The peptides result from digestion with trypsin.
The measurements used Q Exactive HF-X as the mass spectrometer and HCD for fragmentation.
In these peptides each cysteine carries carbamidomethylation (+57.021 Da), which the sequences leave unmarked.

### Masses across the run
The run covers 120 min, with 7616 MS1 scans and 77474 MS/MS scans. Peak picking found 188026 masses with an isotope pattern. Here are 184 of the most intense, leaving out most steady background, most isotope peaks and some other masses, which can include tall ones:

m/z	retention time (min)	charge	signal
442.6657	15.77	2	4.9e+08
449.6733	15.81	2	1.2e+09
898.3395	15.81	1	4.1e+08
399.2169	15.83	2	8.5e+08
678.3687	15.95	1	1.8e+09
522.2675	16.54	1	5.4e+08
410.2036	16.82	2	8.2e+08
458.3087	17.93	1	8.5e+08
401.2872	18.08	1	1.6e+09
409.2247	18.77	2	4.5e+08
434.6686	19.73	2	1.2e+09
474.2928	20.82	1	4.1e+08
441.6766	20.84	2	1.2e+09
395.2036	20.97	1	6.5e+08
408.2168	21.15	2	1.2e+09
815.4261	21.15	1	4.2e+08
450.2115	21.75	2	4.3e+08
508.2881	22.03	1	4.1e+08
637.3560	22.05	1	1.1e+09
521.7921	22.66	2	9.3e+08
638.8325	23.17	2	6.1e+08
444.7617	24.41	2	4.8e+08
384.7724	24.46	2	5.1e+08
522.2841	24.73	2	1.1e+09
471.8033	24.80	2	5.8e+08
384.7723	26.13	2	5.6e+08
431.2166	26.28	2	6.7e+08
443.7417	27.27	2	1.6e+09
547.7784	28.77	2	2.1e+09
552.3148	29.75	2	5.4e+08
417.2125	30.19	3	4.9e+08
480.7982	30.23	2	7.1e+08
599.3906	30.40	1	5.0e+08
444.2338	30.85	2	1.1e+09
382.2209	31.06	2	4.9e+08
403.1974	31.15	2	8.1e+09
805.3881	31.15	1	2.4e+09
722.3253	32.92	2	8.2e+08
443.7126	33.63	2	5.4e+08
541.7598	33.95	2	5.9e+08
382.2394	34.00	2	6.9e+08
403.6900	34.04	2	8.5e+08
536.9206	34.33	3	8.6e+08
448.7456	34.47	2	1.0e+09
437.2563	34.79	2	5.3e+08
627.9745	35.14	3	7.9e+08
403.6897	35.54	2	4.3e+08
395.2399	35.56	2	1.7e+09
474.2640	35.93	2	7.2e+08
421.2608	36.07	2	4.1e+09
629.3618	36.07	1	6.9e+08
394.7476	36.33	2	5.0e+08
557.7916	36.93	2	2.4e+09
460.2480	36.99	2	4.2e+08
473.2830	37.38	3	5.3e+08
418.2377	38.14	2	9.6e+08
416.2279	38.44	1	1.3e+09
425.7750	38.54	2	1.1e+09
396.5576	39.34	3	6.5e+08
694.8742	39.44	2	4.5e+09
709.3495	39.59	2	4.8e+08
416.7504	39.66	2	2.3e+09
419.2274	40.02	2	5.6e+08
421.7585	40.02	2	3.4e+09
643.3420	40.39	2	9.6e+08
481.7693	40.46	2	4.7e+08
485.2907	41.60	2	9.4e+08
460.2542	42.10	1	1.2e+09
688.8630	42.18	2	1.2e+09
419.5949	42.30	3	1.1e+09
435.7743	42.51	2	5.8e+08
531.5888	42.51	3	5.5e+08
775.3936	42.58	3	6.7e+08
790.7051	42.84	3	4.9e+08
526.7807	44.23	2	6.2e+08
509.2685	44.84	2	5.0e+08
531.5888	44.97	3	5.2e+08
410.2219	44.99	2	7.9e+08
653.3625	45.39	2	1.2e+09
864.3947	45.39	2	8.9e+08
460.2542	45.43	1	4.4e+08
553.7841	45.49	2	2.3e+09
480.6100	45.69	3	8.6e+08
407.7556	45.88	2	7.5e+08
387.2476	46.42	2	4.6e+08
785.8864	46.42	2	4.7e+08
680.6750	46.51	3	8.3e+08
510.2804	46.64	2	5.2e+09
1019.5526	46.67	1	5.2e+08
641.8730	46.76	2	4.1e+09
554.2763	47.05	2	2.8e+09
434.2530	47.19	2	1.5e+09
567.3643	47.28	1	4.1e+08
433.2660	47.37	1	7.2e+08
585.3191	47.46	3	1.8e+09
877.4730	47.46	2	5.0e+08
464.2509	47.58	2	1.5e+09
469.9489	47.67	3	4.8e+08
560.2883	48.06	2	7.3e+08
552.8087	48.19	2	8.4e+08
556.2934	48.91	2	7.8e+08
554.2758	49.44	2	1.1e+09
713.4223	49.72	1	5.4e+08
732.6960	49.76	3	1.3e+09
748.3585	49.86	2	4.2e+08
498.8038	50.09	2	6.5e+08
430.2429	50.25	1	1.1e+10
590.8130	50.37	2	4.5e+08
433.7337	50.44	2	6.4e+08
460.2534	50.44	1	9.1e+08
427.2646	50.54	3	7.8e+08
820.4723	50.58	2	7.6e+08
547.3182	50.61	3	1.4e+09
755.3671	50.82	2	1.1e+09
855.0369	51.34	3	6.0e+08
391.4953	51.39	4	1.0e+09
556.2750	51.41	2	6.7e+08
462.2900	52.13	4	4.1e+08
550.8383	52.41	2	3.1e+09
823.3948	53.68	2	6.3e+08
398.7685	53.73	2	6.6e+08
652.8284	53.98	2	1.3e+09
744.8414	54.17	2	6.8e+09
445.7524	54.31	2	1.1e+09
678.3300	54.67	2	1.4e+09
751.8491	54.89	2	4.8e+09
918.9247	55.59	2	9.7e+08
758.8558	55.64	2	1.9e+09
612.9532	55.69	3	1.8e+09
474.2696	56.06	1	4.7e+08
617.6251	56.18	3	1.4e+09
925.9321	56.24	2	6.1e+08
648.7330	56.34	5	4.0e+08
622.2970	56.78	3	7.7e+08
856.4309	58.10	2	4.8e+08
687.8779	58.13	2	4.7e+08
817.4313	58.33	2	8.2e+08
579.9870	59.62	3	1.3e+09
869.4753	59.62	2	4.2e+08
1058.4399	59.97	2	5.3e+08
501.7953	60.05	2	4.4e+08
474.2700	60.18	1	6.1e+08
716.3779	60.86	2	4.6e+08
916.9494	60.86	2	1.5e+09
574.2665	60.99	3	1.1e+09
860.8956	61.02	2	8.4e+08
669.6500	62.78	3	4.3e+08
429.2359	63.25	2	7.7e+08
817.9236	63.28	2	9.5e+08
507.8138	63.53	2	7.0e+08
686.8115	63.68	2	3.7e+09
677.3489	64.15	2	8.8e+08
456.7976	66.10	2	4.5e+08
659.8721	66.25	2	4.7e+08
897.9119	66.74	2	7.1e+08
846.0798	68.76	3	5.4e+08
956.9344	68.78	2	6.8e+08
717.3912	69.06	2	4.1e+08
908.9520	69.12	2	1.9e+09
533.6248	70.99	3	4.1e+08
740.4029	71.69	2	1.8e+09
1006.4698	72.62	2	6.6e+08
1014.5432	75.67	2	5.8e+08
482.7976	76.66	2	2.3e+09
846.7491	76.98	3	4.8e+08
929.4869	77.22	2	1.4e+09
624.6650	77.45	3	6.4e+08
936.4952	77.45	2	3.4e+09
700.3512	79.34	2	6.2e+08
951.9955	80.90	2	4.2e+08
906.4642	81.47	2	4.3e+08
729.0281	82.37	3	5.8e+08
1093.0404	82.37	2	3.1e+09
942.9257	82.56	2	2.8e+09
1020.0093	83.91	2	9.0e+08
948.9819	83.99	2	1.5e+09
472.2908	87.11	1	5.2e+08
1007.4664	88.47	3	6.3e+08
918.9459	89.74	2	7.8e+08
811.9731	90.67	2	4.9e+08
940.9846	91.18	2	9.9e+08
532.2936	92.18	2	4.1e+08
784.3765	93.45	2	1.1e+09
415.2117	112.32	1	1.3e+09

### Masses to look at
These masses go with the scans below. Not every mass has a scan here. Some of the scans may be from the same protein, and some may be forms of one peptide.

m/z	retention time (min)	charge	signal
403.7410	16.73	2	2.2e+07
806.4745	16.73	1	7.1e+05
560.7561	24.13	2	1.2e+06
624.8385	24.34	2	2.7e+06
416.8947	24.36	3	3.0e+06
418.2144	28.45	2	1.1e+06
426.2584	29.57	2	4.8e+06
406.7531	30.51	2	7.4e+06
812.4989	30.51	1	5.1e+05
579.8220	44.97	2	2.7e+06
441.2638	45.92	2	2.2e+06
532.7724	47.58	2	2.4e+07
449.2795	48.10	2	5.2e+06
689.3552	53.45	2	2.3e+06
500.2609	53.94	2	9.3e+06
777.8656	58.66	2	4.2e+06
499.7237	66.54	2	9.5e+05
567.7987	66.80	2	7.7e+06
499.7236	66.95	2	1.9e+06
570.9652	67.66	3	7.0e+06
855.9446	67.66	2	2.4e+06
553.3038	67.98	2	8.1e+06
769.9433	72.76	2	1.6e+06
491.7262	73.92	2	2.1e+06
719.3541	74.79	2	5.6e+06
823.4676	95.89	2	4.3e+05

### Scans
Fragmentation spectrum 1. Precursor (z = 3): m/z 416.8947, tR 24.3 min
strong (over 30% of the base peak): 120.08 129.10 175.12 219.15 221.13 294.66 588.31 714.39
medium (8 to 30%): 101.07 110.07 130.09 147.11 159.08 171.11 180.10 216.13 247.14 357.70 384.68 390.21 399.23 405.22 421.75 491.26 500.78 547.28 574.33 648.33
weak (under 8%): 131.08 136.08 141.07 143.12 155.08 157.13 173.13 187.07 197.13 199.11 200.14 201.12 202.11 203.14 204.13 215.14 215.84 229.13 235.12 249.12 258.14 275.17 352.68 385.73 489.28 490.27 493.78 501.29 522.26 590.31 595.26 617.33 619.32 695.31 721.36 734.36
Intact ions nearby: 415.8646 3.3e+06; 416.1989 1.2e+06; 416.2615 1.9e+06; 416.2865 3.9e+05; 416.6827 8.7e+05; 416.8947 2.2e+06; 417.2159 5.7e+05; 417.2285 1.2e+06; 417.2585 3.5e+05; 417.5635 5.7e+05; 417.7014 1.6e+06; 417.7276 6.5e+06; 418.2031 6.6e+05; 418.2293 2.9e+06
Candidates, best first: {"TFSAKPQSVQR": 0.98}
Marked peaks: a2 = 221.13; y6 = 714.39; F immonium = 120.08; y1 = 175.12; y9^2 = 500.78; y6^2 = 357.70; y7^2 = 421.75; Q immonium = 101.07; y4 = 489.28; y5 = 617.33; b2 = 249.12

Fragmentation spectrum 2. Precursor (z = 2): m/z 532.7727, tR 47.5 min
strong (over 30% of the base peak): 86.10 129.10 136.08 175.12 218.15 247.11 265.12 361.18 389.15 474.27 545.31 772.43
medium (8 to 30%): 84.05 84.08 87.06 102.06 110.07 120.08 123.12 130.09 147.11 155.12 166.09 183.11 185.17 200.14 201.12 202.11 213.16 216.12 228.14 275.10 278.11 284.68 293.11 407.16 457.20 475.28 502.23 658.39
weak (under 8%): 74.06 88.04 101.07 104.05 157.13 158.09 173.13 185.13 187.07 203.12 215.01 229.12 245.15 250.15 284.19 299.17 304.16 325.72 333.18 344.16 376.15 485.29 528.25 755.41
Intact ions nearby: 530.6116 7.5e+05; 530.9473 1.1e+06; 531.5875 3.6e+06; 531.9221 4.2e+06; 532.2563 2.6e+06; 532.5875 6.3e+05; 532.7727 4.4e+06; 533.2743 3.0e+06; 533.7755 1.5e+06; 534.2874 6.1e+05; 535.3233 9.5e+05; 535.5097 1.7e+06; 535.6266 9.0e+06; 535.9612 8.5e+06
Candidates, best first: {"EYNLALGER": 0.99}
Marked peaks: y5 = 545.31; L/I immonium = 86.10; b3-18 = 389.15; a2 = 265.12; y4 = 474.27; y3 = 361.18; y1 = 175.12; Y immonium = 136.08; y7 = 772.43; b2-18 = 275.10; y6 = 658.39; int. NL-28 = 200.14; N immonium = 87.06; a1 = 102.06; b2 = 293.11; b3 = 407.16; b4-18 = 502.23; int. NL = 228.14; E-18 immonium = 84.05; int. YN = 278.11; y2 = 304.16; y1-17 = 158.09; int. LA-28 = 157.13; y7-17 = 755.41; int. LA = 185.13; int. GE = 187.07; int. NLA = 299.17

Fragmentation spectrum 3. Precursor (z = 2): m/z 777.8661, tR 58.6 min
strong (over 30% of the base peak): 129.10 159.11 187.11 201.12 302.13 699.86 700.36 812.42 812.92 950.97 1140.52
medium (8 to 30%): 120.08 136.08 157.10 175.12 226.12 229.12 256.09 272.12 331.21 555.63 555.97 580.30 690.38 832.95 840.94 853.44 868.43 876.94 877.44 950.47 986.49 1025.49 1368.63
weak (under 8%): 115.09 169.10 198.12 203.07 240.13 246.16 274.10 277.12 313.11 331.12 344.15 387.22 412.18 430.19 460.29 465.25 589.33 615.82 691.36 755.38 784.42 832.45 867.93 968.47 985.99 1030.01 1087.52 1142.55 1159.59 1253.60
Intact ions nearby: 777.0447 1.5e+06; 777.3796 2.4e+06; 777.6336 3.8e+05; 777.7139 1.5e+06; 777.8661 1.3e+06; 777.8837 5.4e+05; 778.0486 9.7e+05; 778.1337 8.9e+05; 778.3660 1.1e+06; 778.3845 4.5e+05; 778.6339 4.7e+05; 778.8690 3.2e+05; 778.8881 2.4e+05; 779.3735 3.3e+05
Candidates, best first: {"SVDIDGDYTETLAR": 0.99}
Marked peaks: b3 = 302.13; a2 = 159.11; y10 = 1140.52; b2 = 187.11; y1 = 175.12; y9 = 1025.49; Y immonium = 136.08; y7 = 853.44; y12 = 1368.63; y6 = 690.38; y11 = 1253.60; y4 = 460.29; b2-18 = 169.10; int. DID = 344.15; y8 = 968.47; y5 = 589.33; y2 = 246.16

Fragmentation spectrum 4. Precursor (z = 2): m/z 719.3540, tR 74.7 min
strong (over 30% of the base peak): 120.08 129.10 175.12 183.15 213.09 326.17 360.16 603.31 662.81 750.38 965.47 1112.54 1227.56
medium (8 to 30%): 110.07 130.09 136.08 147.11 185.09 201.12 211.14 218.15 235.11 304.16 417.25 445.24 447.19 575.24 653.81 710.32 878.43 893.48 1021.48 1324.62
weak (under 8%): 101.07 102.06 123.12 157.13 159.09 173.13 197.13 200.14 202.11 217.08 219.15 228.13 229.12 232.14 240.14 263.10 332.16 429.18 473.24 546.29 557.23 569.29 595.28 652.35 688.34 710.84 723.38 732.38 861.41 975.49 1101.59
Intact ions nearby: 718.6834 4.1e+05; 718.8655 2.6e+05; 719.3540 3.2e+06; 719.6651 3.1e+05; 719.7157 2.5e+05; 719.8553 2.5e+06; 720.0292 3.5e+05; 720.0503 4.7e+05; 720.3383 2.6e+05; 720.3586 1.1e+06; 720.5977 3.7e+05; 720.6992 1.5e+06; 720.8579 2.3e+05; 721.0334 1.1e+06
Candidates, best first: {"LPDFSQFGEIER": 0.99}
Marked peaks: y11^2 = 662.81; int. PD = 213.09; y8 = 965.47; y10 = 1227.56; y6 = 750.38; y5 = 603.31; F immonium = 120.08; y9 = 1112.54; y1 = 175.12; int. PDF = 360.16; a2 = 183.15; b3 = 326.17; y7 = 878.43; b2 = 211.14; a4 = 445.24; int. PD-28 = 185.09; y11 = 1324.62; y11-18^2 = 653.81; y3 = 417.25; int. FS = 235.11; int. PDFS = 447.19; int. PDFSQ = 575.24; y2 = 304.16; b4 = 473.24; Q immonium = 101.07; y7-17 = 861.41; E immonium = 102.06; int. DF = 263.10; y4 = 546.29; precursor-17^2 = 710.84

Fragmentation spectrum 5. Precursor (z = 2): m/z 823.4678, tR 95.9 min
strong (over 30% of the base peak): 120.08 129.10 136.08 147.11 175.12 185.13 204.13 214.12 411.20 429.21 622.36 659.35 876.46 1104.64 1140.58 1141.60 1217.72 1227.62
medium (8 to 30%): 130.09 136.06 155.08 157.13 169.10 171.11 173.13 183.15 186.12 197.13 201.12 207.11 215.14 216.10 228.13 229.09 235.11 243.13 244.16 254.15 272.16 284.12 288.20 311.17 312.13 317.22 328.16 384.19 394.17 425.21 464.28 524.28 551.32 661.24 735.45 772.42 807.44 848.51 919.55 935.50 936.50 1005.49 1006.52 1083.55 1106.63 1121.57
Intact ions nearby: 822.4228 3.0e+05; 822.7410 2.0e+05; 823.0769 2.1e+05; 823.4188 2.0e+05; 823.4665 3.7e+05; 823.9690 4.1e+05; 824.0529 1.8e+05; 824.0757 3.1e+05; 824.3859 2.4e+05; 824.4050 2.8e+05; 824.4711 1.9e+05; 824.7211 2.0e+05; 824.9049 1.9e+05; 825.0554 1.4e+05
Candidates, best first: {"VNNTIGQALLASFLGK": 0.99}
Marked peaks: F immonium = 120.08; y11 = 1104.64; b2 = 214.12; y1-18 = 129.10; b4 = 429.21; y2 = 204.13; b4-18 = 411.20; y6 = 622.36; y12 = 1217.72; y1 = 147.11; y7 = 735.45; y3 = 317.22; y5 = 551.32; b3 = 328.16; int. TIG = 272.16; int. TIG-18 = 254.15; b5-18 = 524.28; y4 = 464.28; a2 = 186.12; y1-17 = 130.09

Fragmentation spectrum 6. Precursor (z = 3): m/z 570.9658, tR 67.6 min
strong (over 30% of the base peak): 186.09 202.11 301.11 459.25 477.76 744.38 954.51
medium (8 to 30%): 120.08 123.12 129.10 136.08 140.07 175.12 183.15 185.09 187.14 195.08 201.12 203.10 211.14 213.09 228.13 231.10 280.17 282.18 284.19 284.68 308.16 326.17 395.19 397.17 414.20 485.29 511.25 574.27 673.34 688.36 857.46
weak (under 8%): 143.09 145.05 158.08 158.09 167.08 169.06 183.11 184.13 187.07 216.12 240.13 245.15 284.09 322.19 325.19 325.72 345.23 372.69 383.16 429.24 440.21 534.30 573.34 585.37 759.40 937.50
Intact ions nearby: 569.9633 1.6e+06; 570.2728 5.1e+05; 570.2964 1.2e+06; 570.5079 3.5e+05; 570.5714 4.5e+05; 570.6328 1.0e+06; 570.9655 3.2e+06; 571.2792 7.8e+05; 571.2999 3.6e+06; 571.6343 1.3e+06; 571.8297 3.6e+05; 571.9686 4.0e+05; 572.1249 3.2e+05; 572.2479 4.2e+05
Candidates, best first: {"ETLNADIPLAVDHFR": 0.99}
Marked peaks: y8 = 954.51; y8^2 = 477.76; y6 = 744.38; int. NA = 186.09; y3 = 459.25; int. NAD = 301.11; int. IP-28 = 183.15; b2-18 = 213.09; y5 = 673.34; y7 = 857.46; int. IP = 211.14; y4 = 574.27; int. LN = 228.13; F immonium = 120.08; b2 = 231.10; a2 = 203.10; int. LNAD = 414.20; y1 = 175.12; int. PLA = 282.18; b3-18 = 326.17; b5-18 = 511.25; y9^2 = 534.30; y7^2 = 429.24; y1-17 = 158.09; y6^2 = 372.69; b4-18 = 440.21; y2 = 322.19; y8-17 = 937.50; int. AD = 187.07

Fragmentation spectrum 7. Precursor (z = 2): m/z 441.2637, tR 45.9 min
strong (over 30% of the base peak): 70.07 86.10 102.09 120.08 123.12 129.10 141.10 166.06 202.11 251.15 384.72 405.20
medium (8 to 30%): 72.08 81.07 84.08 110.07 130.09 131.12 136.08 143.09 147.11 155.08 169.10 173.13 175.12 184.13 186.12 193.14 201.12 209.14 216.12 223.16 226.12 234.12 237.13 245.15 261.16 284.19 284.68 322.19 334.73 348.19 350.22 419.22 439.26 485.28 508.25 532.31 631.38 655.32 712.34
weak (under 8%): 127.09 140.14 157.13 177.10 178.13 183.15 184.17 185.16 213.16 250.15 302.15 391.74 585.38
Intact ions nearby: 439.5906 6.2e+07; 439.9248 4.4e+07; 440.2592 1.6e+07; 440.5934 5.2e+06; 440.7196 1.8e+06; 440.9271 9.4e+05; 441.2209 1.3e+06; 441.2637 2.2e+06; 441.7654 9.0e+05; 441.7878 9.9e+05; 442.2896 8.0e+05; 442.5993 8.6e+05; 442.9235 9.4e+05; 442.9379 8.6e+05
Candidates, best first: {"HIVAVASGK": 0.40}
Marked peaks: L/I immonium = 86.10; b2 = 251.15; y1-18 = 129.10; y1 = 147.11; b3 = 350.22; K-17 immonium = 84.08; V immonium = 72.08; y7 = 631.38; a2 = 223.16; H immonium = 110.07; y6 = 532.31; y1-17 = 130.09; y2-18 = 186.12

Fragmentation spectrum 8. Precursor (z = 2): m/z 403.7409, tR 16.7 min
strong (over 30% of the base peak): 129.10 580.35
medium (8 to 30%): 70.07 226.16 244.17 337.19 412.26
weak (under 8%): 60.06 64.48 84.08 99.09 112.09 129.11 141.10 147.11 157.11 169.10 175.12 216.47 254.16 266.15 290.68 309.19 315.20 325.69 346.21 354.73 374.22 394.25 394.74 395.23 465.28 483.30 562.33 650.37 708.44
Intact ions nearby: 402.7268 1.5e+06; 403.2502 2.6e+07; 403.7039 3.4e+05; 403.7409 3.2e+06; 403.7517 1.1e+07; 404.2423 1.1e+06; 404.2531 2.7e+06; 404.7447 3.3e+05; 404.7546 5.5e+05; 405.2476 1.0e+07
Candidates, best first: {"RPHAVAR": 0.85}
Marked peaks: P immonium = 70.07; precursor-17^2 = 395.23; y1 = 175.12; precursor-18^2 = 394.74; y6^2 = 325.69; y1-18 = 157.11; a1 = 129.11; y6 = 650.37; R-17 immonium = 112.09; b2 = 254.16

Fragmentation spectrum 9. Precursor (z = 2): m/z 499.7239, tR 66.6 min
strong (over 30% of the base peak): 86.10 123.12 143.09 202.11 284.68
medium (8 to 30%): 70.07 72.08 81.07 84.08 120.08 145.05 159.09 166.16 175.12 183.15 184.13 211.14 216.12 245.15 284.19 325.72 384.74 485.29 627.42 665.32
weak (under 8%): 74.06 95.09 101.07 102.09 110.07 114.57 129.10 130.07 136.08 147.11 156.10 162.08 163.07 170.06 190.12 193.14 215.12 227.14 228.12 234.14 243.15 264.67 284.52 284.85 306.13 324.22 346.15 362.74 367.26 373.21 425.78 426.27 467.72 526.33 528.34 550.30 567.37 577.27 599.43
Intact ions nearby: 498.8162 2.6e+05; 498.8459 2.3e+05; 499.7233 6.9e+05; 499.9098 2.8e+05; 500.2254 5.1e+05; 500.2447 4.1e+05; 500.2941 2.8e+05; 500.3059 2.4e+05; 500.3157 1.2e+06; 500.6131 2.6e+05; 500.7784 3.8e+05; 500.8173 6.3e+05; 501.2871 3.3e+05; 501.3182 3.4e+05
Candidates, best first: {"M(+15.99)WDFLDR": 0.90}
Marked peaks: L/I immonium = 86.10; F immonium = 120.08; W immonium = 159.09; y1 = 175.12; y5 = 665.32; precursor-64^2 = 467.72; y4 = 550.30; a2 = 306.13

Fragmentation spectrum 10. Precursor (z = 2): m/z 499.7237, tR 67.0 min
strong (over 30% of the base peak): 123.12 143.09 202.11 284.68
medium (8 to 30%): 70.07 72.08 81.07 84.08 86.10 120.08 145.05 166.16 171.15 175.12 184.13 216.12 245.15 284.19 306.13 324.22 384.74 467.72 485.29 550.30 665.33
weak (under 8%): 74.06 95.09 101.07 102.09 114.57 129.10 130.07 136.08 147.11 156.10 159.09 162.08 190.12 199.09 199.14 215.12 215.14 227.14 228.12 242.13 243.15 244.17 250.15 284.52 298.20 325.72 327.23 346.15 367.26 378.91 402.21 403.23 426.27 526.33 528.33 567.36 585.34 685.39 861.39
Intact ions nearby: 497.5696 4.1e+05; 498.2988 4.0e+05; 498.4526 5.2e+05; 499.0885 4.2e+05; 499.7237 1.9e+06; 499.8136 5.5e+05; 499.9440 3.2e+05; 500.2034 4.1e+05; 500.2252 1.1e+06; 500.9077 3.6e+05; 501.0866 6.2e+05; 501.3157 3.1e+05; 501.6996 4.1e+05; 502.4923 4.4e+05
Same precursor as scan 9 and at about the same time. Shared peaks include that scan's y1, y4 and y5.
Candidates, best first: {"M(+15.99)WDFLDR": 0.90}
Marked peaks: L/I immonium = 86.10; y1 = 175.12; y5 = 665.33; F immonium = 120.08; y4 = 550.30; a2 = 306.13; precursor-64^2 = 467.72; y3 = 403.23; W immonium = 159.09

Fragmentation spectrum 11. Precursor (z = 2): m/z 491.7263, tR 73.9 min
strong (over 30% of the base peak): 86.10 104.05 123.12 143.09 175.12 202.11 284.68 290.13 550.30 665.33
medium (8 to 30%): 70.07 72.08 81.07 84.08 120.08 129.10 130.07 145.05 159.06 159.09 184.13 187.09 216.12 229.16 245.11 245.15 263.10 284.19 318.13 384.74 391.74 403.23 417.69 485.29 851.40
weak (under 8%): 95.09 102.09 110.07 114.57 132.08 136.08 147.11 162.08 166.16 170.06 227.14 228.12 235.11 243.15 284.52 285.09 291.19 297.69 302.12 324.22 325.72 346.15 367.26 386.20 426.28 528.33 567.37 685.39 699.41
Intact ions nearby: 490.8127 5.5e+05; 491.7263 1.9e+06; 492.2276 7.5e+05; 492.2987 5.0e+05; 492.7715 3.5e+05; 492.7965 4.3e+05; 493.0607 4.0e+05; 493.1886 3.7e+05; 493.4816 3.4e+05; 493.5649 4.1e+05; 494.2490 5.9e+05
Compared with scan 10, this peptide measures about 15.99 Da lighter. Recurring here: scan 10's y1, y3, y4 and y5.
Candidates, best first: {"MWDFLDR": 0.98}
Marked peaks: y5 = 665.33; a2 = 290.13; M immonium = 104.05; L/I immonium = 86.10; y1 = 175.12; y4 = 550.30; y6 = 851.40; W immonium = 159.09; F immonium = 120.08; b2 = 318.13; y3 = 403.23; y6-17^2 = 417.69; y3-17 = 386.20

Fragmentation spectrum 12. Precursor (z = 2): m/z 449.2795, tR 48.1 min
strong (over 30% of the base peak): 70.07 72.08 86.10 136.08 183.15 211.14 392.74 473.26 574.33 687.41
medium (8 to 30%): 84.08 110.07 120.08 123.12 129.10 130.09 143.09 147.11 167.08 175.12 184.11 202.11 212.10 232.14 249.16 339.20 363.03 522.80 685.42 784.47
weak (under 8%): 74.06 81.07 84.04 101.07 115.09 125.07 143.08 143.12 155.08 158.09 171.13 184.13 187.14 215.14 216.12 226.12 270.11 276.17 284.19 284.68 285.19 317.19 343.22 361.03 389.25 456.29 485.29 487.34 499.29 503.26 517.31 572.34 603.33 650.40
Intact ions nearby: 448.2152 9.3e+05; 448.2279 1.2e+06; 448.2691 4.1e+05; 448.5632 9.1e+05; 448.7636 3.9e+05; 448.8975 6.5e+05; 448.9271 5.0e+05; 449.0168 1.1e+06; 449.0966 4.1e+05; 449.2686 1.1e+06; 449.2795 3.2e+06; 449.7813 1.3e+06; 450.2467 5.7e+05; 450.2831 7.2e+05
Candidates, best first: {"LPLGQLTR": 0.99}
Marked peaks: P immonium = 70.07; y7^2 = 392.74; L/I immonium = 86.10; a2 = 183.15; y5 = 574.33; b2 = 211.14; y6 = 687.41; y1 = 175.12; y7 = 784.47; y1-17 = 158.09; y3 = 389.25; Q-17 immonium = 84.04; T immonium = 74.06; y2 = 276.17; int. LT-28 = 187.14; y4 = 517.31; Q immonium = 101.07; int. LT = 215.14

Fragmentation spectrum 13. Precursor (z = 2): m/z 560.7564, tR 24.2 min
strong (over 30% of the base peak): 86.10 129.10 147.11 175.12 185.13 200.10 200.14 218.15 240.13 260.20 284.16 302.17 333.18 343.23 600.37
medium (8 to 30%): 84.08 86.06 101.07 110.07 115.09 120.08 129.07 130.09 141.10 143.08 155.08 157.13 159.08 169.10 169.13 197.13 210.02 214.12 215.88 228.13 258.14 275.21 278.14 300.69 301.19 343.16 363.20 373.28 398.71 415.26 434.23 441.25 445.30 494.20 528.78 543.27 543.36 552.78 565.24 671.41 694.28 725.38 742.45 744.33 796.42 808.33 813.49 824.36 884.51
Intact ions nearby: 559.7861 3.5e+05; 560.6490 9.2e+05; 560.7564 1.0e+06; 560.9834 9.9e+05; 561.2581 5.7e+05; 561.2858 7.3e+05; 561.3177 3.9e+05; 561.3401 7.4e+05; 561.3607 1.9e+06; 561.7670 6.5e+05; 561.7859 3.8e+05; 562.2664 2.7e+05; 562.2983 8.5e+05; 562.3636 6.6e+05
Candidates, best first: {"GAALNEAGM(+15.99)DR": 0.99}
Marked peaks: L/I immonium = 86.10; b3 = 200.10; y1 = 175.12; y7 = 808.33; y7-64 = 744.33; y5 = 565.24; y4 = 494.20; y6 = 694.28; b2 = 129.07; a2 = 101.07

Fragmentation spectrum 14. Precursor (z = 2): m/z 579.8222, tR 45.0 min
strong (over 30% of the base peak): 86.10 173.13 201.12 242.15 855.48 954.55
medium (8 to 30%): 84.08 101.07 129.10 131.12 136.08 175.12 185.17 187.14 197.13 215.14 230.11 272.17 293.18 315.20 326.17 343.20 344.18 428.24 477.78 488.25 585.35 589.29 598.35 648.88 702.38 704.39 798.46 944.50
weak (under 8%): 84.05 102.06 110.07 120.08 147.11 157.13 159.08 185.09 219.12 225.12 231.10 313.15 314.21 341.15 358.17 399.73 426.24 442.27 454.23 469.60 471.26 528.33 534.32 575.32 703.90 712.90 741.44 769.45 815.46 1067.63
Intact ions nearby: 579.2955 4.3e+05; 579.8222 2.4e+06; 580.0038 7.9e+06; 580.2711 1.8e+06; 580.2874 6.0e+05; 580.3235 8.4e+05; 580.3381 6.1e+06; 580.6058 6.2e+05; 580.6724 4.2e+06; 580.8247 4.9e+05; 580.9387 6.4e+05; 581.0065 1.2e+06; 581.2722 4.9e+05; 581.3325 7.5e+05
Candidates, best first: {"ITEIITPSER": 0.99}
Marked peaks: L/I immonium = 86.10; b8 = 855.48; y6 = 702.38; y1 = 175.12; y5 = 589.29; b2-18 = 197.13; b3-18 = 326.17; b2 = 215.14; y4 = 488.25; a2 = 187.14; y8 = 944.50; b3 = 344.18; y7 = 815.46; E immonium = 102.06; E-18 immonium = 84.05
Further peaks fit a co-eluting peptide: TVIQTGAIVGGGVGGAKPR (3+), giving b2 = 201.12; y2 = 272.17; b3 = 314.21; b4 = 442.27; y5 = 528.33; y6 = 585.35; y8 = 741.44; y9 = 798.46; y11 = 954.55; y12 = 1067.63

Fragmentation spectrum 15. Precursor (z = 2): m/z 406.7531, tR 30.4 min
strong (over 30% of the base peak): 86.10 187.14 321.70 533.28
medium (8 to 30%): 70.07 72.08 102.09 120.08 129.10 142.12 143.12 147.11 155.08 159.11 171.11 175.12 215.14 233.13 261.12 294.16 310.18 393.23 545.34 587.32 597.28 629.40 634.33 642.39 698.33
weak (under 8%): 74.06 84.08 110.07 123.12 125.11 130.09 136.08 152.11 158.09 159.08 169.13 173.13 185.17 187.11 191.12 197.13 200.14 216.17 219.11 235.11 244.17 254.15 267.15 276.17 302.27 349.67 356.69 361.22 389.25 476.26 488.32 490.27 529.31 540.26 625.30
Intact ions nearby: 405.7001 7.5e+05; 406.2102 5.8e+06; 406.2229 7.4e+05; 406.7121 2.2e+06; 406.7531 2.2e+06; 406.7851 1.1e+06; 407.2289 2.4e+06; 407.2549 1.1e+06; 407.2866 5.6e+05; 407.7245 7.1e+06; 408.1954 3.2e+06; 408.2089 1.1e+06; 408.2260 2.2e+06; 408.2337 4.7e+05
Candidates, best first: {"VAPGVITR": 0.99}
Marked peaks: L/I immonium = 86.10; y6^2 = 321.70; int. IT-28 = 187.14; P immonium = 70.07; y5 = 545.34; a2 = 143.12; V immonium = 72.08; y1 = 175.12; int. IT = 215.14; b2 = 171.11; y6 = 642.39; int. PG = 155.08; int. PGV = 254.15; y3 = 389.25; y4 = 488.32; T immonium = 74.06; int. IT-18 = 197.13; y1-17 = 158.09; y2 = 276.17

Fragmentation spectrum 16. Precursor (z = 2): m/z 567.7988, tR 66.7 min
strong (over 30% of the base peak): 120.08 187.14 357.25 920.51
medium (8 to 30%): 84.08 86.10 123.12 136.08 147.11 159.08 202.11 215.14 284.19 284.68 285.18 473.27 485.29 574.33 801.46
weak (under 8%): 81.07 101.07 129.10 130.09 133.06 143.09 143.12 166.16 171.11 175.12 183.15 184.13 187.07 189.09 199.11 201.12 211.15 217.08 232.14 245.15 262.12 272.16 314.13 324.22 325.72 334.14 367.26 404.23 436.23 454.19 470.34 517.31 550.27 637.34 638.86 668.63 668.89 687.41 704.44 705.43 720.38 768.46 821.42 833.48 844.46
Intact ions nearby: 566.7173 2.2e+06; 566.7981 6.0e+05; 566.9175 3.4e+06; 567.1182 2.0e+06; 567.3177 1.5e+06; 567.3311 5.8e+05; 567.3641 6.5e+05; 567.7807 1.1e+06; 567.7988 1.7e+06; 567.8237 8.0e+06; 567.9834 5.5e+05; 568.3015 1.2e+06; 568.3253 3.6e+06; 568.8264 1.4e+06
Candidates, best first: {"DAFNLGLATGR": 0.99}
Marked peaks: F immonium = 120.08; y6 = 574.33; L/I immonium = 86.10; y8 = 801.46; a2 = 159.08; y4 = 404.23; y7 = 687.41; b2 = 187.07; y5 = 517.31; b3 = 334.14; y1 = 175.12; y2 = 232.14
Further peaks fit a co-eluting peptide: TLSESFLPIK (2+), giving y1 = 147.11; b2 = 215.14; y3 = 357.25; y4 = 470.34; y6 = 704.44; y7 = 833.48; y8 = 920.51

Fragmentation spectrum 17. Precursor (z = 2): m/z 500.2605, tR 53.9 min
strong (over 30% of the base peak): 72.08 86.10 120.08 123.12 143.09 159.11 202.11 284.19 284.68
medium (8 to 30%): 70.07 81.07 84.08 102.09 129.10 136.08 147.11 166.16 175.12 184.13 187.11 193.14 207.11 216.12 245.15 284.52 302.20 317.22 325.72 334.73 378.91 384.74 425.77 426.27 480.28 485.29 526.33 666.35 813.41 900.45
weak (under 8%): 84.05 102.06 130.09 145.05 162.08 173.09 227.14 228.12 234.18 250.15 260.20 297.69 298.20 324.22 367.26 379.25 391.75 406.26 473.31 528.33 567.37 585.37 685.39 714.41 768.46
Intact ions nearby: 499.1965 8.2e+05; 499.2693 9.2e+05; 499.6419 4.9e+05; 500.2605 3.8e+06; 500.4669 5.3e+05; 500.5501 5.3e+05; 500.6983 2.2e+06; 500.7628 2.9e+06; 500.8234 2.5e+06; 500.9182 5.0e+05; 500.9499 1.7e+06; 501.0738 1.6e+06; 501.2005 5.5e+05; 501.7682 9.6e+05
Candidates, best first: {"VSFGEYGLK": 0.99}
Marked peaks: V immonium = 72.08; F immonium = 120.08; L/I immonium = 86.10; a2 = 159.11; b2 = 187.11; K-17 immonium = 84.08; y6 = 666.35; y7 = 813.41; y8 = 900.45; y1-18 = 129.10; y1 = 147.11; y3 = 317.22; Y immonium = 136.08; y4 = 480.28; y2 = 260.20; y1-17 = 130.09; E immonium = 102.06; E-18 immonium = 84.05

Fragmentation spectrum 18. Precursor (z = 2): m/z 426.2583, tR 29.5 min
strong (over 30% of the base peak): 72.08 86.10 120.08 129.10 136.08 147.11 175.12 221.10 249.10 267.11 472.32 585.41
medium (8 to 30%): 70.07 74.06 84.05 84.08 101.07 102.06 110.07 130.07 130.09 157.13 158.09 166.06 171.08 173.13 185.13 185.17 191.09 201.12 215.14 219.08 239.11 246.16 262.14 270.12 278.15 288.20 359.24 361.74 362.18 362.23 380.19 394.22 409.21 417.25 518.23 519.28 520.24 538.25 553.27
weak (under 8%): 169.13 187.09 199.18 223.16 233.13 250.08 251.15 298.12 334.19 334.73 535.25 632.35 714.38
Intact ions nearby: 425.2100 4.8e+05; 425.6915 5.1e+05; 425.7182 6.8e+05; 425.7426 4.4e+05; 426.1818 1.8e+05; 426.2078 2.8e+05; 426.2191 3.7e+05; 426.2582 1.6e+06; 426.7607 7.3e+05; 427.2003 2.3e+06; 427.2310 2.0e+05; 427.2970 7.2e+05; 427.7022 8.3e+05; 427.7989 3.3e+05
Candidates, best first: {"EHLALIR": 0.85}
Marked peaks: L/I immonium = 86.10; b2-18 = 249.10; y4 = 472.32; y5 = 585.41; b2 = 267.11; y1 = 175.12; H immonium = 110.07; y6^2 = 361.74; int. LA-28 = 157.13; a1 = 102.06; b3-18 = 362.18; precursor-18^2 = 417.25; int. LA = 185.13; E-18 immonium = 84.05; b3 = 380.19; a2 = 239.11; y2 = 288.20; y1-17 = 158.09; int. HL = 251.15; int. HL-28 = 223.16

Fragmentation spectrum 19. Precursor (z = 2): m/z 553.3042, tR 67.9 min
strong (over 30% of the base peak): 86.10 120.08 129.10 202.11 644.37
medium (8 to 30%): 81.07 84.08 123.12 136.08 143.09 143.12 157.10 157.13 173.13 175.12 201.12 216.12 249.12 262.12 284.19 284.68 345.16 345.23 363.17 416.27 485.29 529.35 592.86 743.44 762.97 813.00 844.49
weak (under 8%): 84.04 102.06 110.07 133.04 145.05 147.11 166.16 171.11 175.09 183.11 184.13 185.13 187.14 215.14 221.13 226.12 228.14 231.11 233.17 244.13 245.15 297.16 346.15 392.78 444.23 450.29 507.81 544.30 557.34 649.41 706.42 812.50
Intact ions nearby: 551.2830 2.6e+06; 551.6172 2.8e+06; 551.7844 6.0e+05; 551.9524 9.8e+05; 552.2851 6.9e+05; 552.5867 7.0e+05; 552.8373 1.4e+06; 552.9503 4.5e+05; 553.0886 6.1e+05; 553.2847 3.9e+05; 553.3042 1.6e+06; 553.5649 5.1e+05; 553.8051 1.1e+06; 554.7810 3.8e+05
Candidates, best first: {"GGFTVDLAGIR": 0.99}
Marked peaks: F immonium = 120.08; L/I immonium = 86.10; y6 = 644.37; y7 = 743.44; y1 = 175.12; y8 = 844.49; y5 = 529.35; b4-18 = 345.16; int. TV-28 = 173.13; int. LA-28 = 157.13; b3 = 262.12; b4 = 363.17; y3 = 345.23; int. GI-28 = 143.12; int. FT = 249.12; int. TV = 201.12; int. FT-28 = 221.13; int. LA = 185.13; b5-18 = 444.23; int. TV-18 = 183.11; precursor-18^2 = 544.30; int. GI = 171.11; int. FT-18 = 231.11

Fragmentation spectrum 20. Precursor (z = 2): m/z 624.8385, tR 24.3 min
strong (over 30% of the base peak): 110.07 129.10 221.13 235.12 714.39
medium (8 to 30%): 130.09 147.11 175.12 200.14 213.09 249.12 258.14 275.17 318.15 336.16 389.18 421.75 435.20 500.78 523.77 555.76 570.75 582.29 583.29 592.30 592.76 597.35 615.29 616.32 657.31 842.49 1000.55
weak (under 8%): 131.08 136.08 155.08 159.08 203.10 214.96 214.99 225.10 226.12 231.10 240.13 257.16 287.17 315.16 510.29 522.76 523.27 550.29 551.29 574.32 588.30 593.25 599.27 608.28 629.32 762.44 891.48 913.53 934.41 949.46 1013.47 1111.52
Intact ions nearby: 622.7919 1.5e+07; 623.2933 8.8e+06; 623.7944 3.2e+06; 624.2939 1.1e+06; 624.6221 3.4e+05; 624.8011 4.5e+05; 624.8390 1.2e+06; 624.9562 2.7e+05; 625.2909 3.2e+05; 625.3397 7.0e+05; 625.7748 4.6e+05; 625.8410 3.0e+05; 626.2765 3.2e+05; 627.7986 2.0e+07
The same neutral mass as scan 1, in a different charge state and at about the same time. Recurring here: that scan's b2, y1, y6, y7^2 and y9^2.
Candidates, best first: {"TFSAKPQSVQR": 0.99}
Marked peaks: y6 = 714.39; a2 = 221.13; b2 = 249.12; y9 = 1000.55; y9^2 = 500.78; y1 = 175.12; b3-18 = 318.15; b3 = 336.16; b4-18 = 389.18; y7 = 842.49; precursor-17^2 = 616.32; y7^2 = 421.75; y10^2 = 574.32; int. SAK = 287.17; y8 = 913.53

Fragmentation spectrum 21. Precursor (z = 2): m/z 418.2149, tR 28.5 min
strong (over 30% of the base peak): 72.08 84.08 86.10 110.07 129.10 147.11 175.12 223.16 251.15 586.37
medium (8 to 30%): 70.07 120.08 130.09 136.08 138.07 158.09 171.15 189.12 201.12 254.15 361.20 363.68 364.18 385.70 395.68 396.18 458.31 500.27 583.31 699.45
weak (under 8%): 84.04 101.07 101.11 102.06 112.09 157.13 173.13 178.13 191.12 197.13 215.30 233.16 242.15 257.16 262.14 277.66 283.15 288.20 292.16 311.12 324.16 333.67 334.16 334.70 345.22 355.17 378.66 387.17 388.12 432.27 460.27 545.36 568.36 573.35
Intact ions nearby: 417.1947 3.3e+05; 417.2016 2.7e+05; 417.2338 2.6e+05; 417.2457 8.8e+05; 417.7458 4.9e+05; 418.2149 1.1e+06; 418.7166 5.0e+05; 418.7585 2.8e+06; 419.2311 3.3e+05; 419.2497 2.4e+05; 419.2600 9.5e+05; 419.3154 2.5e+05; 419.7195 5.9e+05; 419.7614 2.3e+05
Candidates, best first: {"KIEEM(+15.99)LG": 0.85}
Marked peaks: L/I immonium = 86.10; K-17 immonium = 84.08; b4 = 500.27; y2 = 189.12; b5-64 = 583.31; b5^2 = 324.16; E immonium = 102.06; E-18 immonium = 84.04; a1 = 101.11
Further peaks fit a co-eluting peptide: HIQLAVR (2+), giving y1 = 175.12; b2 = 251.15; y3 = 345.22; y4 = 458.31; y5 = 586.37; y6 = 699.45

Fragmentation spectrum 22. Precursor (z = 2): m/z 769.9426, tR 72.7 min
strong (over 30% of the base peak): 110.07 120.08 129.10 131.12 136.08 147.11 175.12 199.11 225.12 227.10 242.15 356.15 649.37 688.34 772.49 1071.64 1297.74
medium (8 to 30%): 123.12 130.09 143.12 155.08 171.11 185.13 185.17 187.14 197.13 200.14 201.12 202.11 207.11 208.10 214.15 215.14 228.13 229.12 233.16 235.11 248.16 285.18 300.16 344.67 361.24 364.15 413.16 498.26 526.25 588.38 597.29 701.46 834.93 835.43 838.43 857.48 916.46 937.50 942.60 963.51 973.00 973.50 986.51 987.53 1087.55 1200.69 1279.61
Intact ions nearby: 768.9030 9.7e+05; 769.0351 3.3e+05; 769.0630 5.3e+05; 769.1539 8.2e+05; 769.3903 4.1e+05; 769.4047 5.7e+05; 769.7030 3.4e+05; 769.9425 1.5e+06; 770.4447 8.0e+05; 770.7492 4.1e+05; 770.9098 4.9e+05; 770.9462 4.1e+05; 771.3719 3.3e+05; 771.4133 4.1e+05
Candidates, best first: {"LQPEEGIALQVLTK": 0.99}
Marked peaks: y12^2 = 649.37; y12 = 1297.74; b2 = 242.15; y1-18 = 129.10; y10 = 1071.64; y7 = 772.49; int. PEE = 356.15; b2-17 = 225.12; y1 = 147.11; y9 = 942.60; y2 = 248.16; int. PEEGI = 526.25; y1-17 = 130.09; y11 = 1200.69; b8 = 838.43; y6 = 701.46; int. EGI = 300.16; y5 = 588.38; y3 = 361.24; b5 = 597.29; a2 = 214.15

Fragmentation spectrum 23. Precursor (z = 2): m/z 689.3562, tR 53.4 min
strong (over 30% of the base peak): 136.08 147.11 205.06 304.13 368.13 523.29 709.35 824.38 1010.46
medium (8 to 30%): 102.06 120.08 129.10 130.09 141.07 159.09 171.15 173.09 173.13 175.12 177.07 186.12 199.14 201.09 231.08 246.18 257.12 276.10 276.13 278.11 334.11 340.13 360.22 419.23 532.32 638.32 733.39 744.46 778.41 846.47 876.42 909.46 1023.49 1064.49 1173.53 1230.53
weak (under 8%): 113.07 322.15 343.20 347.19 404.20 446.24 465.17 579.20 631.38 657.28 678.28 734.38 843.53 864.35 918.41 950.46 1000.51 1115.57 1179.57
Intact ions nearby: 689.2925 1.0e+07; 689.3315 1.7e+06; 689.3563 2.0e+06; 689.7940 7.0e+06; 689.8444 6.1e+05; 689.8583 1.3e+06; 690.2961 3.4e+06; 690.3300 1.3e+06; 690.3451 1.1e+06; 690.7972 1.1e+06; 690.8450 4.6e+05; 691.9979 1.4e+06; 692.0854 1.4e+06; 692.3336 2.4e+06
Candidates, best first: {"VVADM(+15.99)ISSIGVDR": 0.90}
Marked peaks: y7 = 733.39; a2 = 171.15; b2 = 199.14; y1 = 175.12; y8 = 846.47; y11 = 1179.57; y4 = 446.24; y11-64 = 1115.57
Further peaks fit a co-eluting peptide: M(+15.99)GYWDADYNVK (2+), giving y1 = 147.11; b2 = 205.06; y2 = 246.18; y3 = 360.22; b3 = 368.13; y4 = 523.29; y5 = 638.32; y6 = 709.35; y7 = 824.38; y8 = 1010.46; y9 = 1173.53

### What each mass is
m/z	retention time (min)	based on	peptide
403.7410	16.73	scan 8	RPHAVAR
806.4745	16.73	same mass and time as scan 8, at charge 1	RPHAVAR
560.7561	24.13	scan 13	GAALNEAGM(+15.99)DR
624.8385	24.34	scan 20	TFSAKPQSVQR
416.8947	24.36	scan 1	TFSAKPQSVQR
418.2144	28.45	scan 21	KIEEM(+15.99)LG
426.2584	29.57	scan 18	EHLALIR
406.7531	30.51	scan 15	VAPGVITR
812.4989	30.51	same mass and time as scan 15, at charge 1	VAPGVITR
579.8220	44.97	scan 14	ITEIITPSER
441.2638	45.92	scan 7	HIVAVASGK (only a guess)
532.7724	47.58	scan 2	EYNLALGER
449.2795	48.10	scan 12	LPLGQLTR
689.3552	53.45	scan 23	VVADM(+15.99)ISSIGVDR
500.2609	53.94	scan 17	VSFGEYGLK
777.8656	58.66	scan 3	SVDIDGDYTETLAR
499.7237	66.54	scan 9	M(+15.99)WDFLDR
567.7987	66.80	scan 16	DAFNLGLATGR
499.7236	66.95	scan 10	M(+15.99)WDFLDR
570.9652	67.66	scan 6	ETLNADIPLAVDHFR
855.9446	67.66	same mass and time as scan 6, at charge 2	ETLNADIPLAVDHFR
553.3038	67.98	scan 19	GGFTVDLAGIR
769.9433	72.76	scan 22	LQPEEGIALQVLTK
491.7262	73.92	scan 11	MWDFLDR
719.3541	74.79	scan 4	LPDFSQFGEIER
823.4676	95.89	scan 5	VNNTIGQALLASFLGK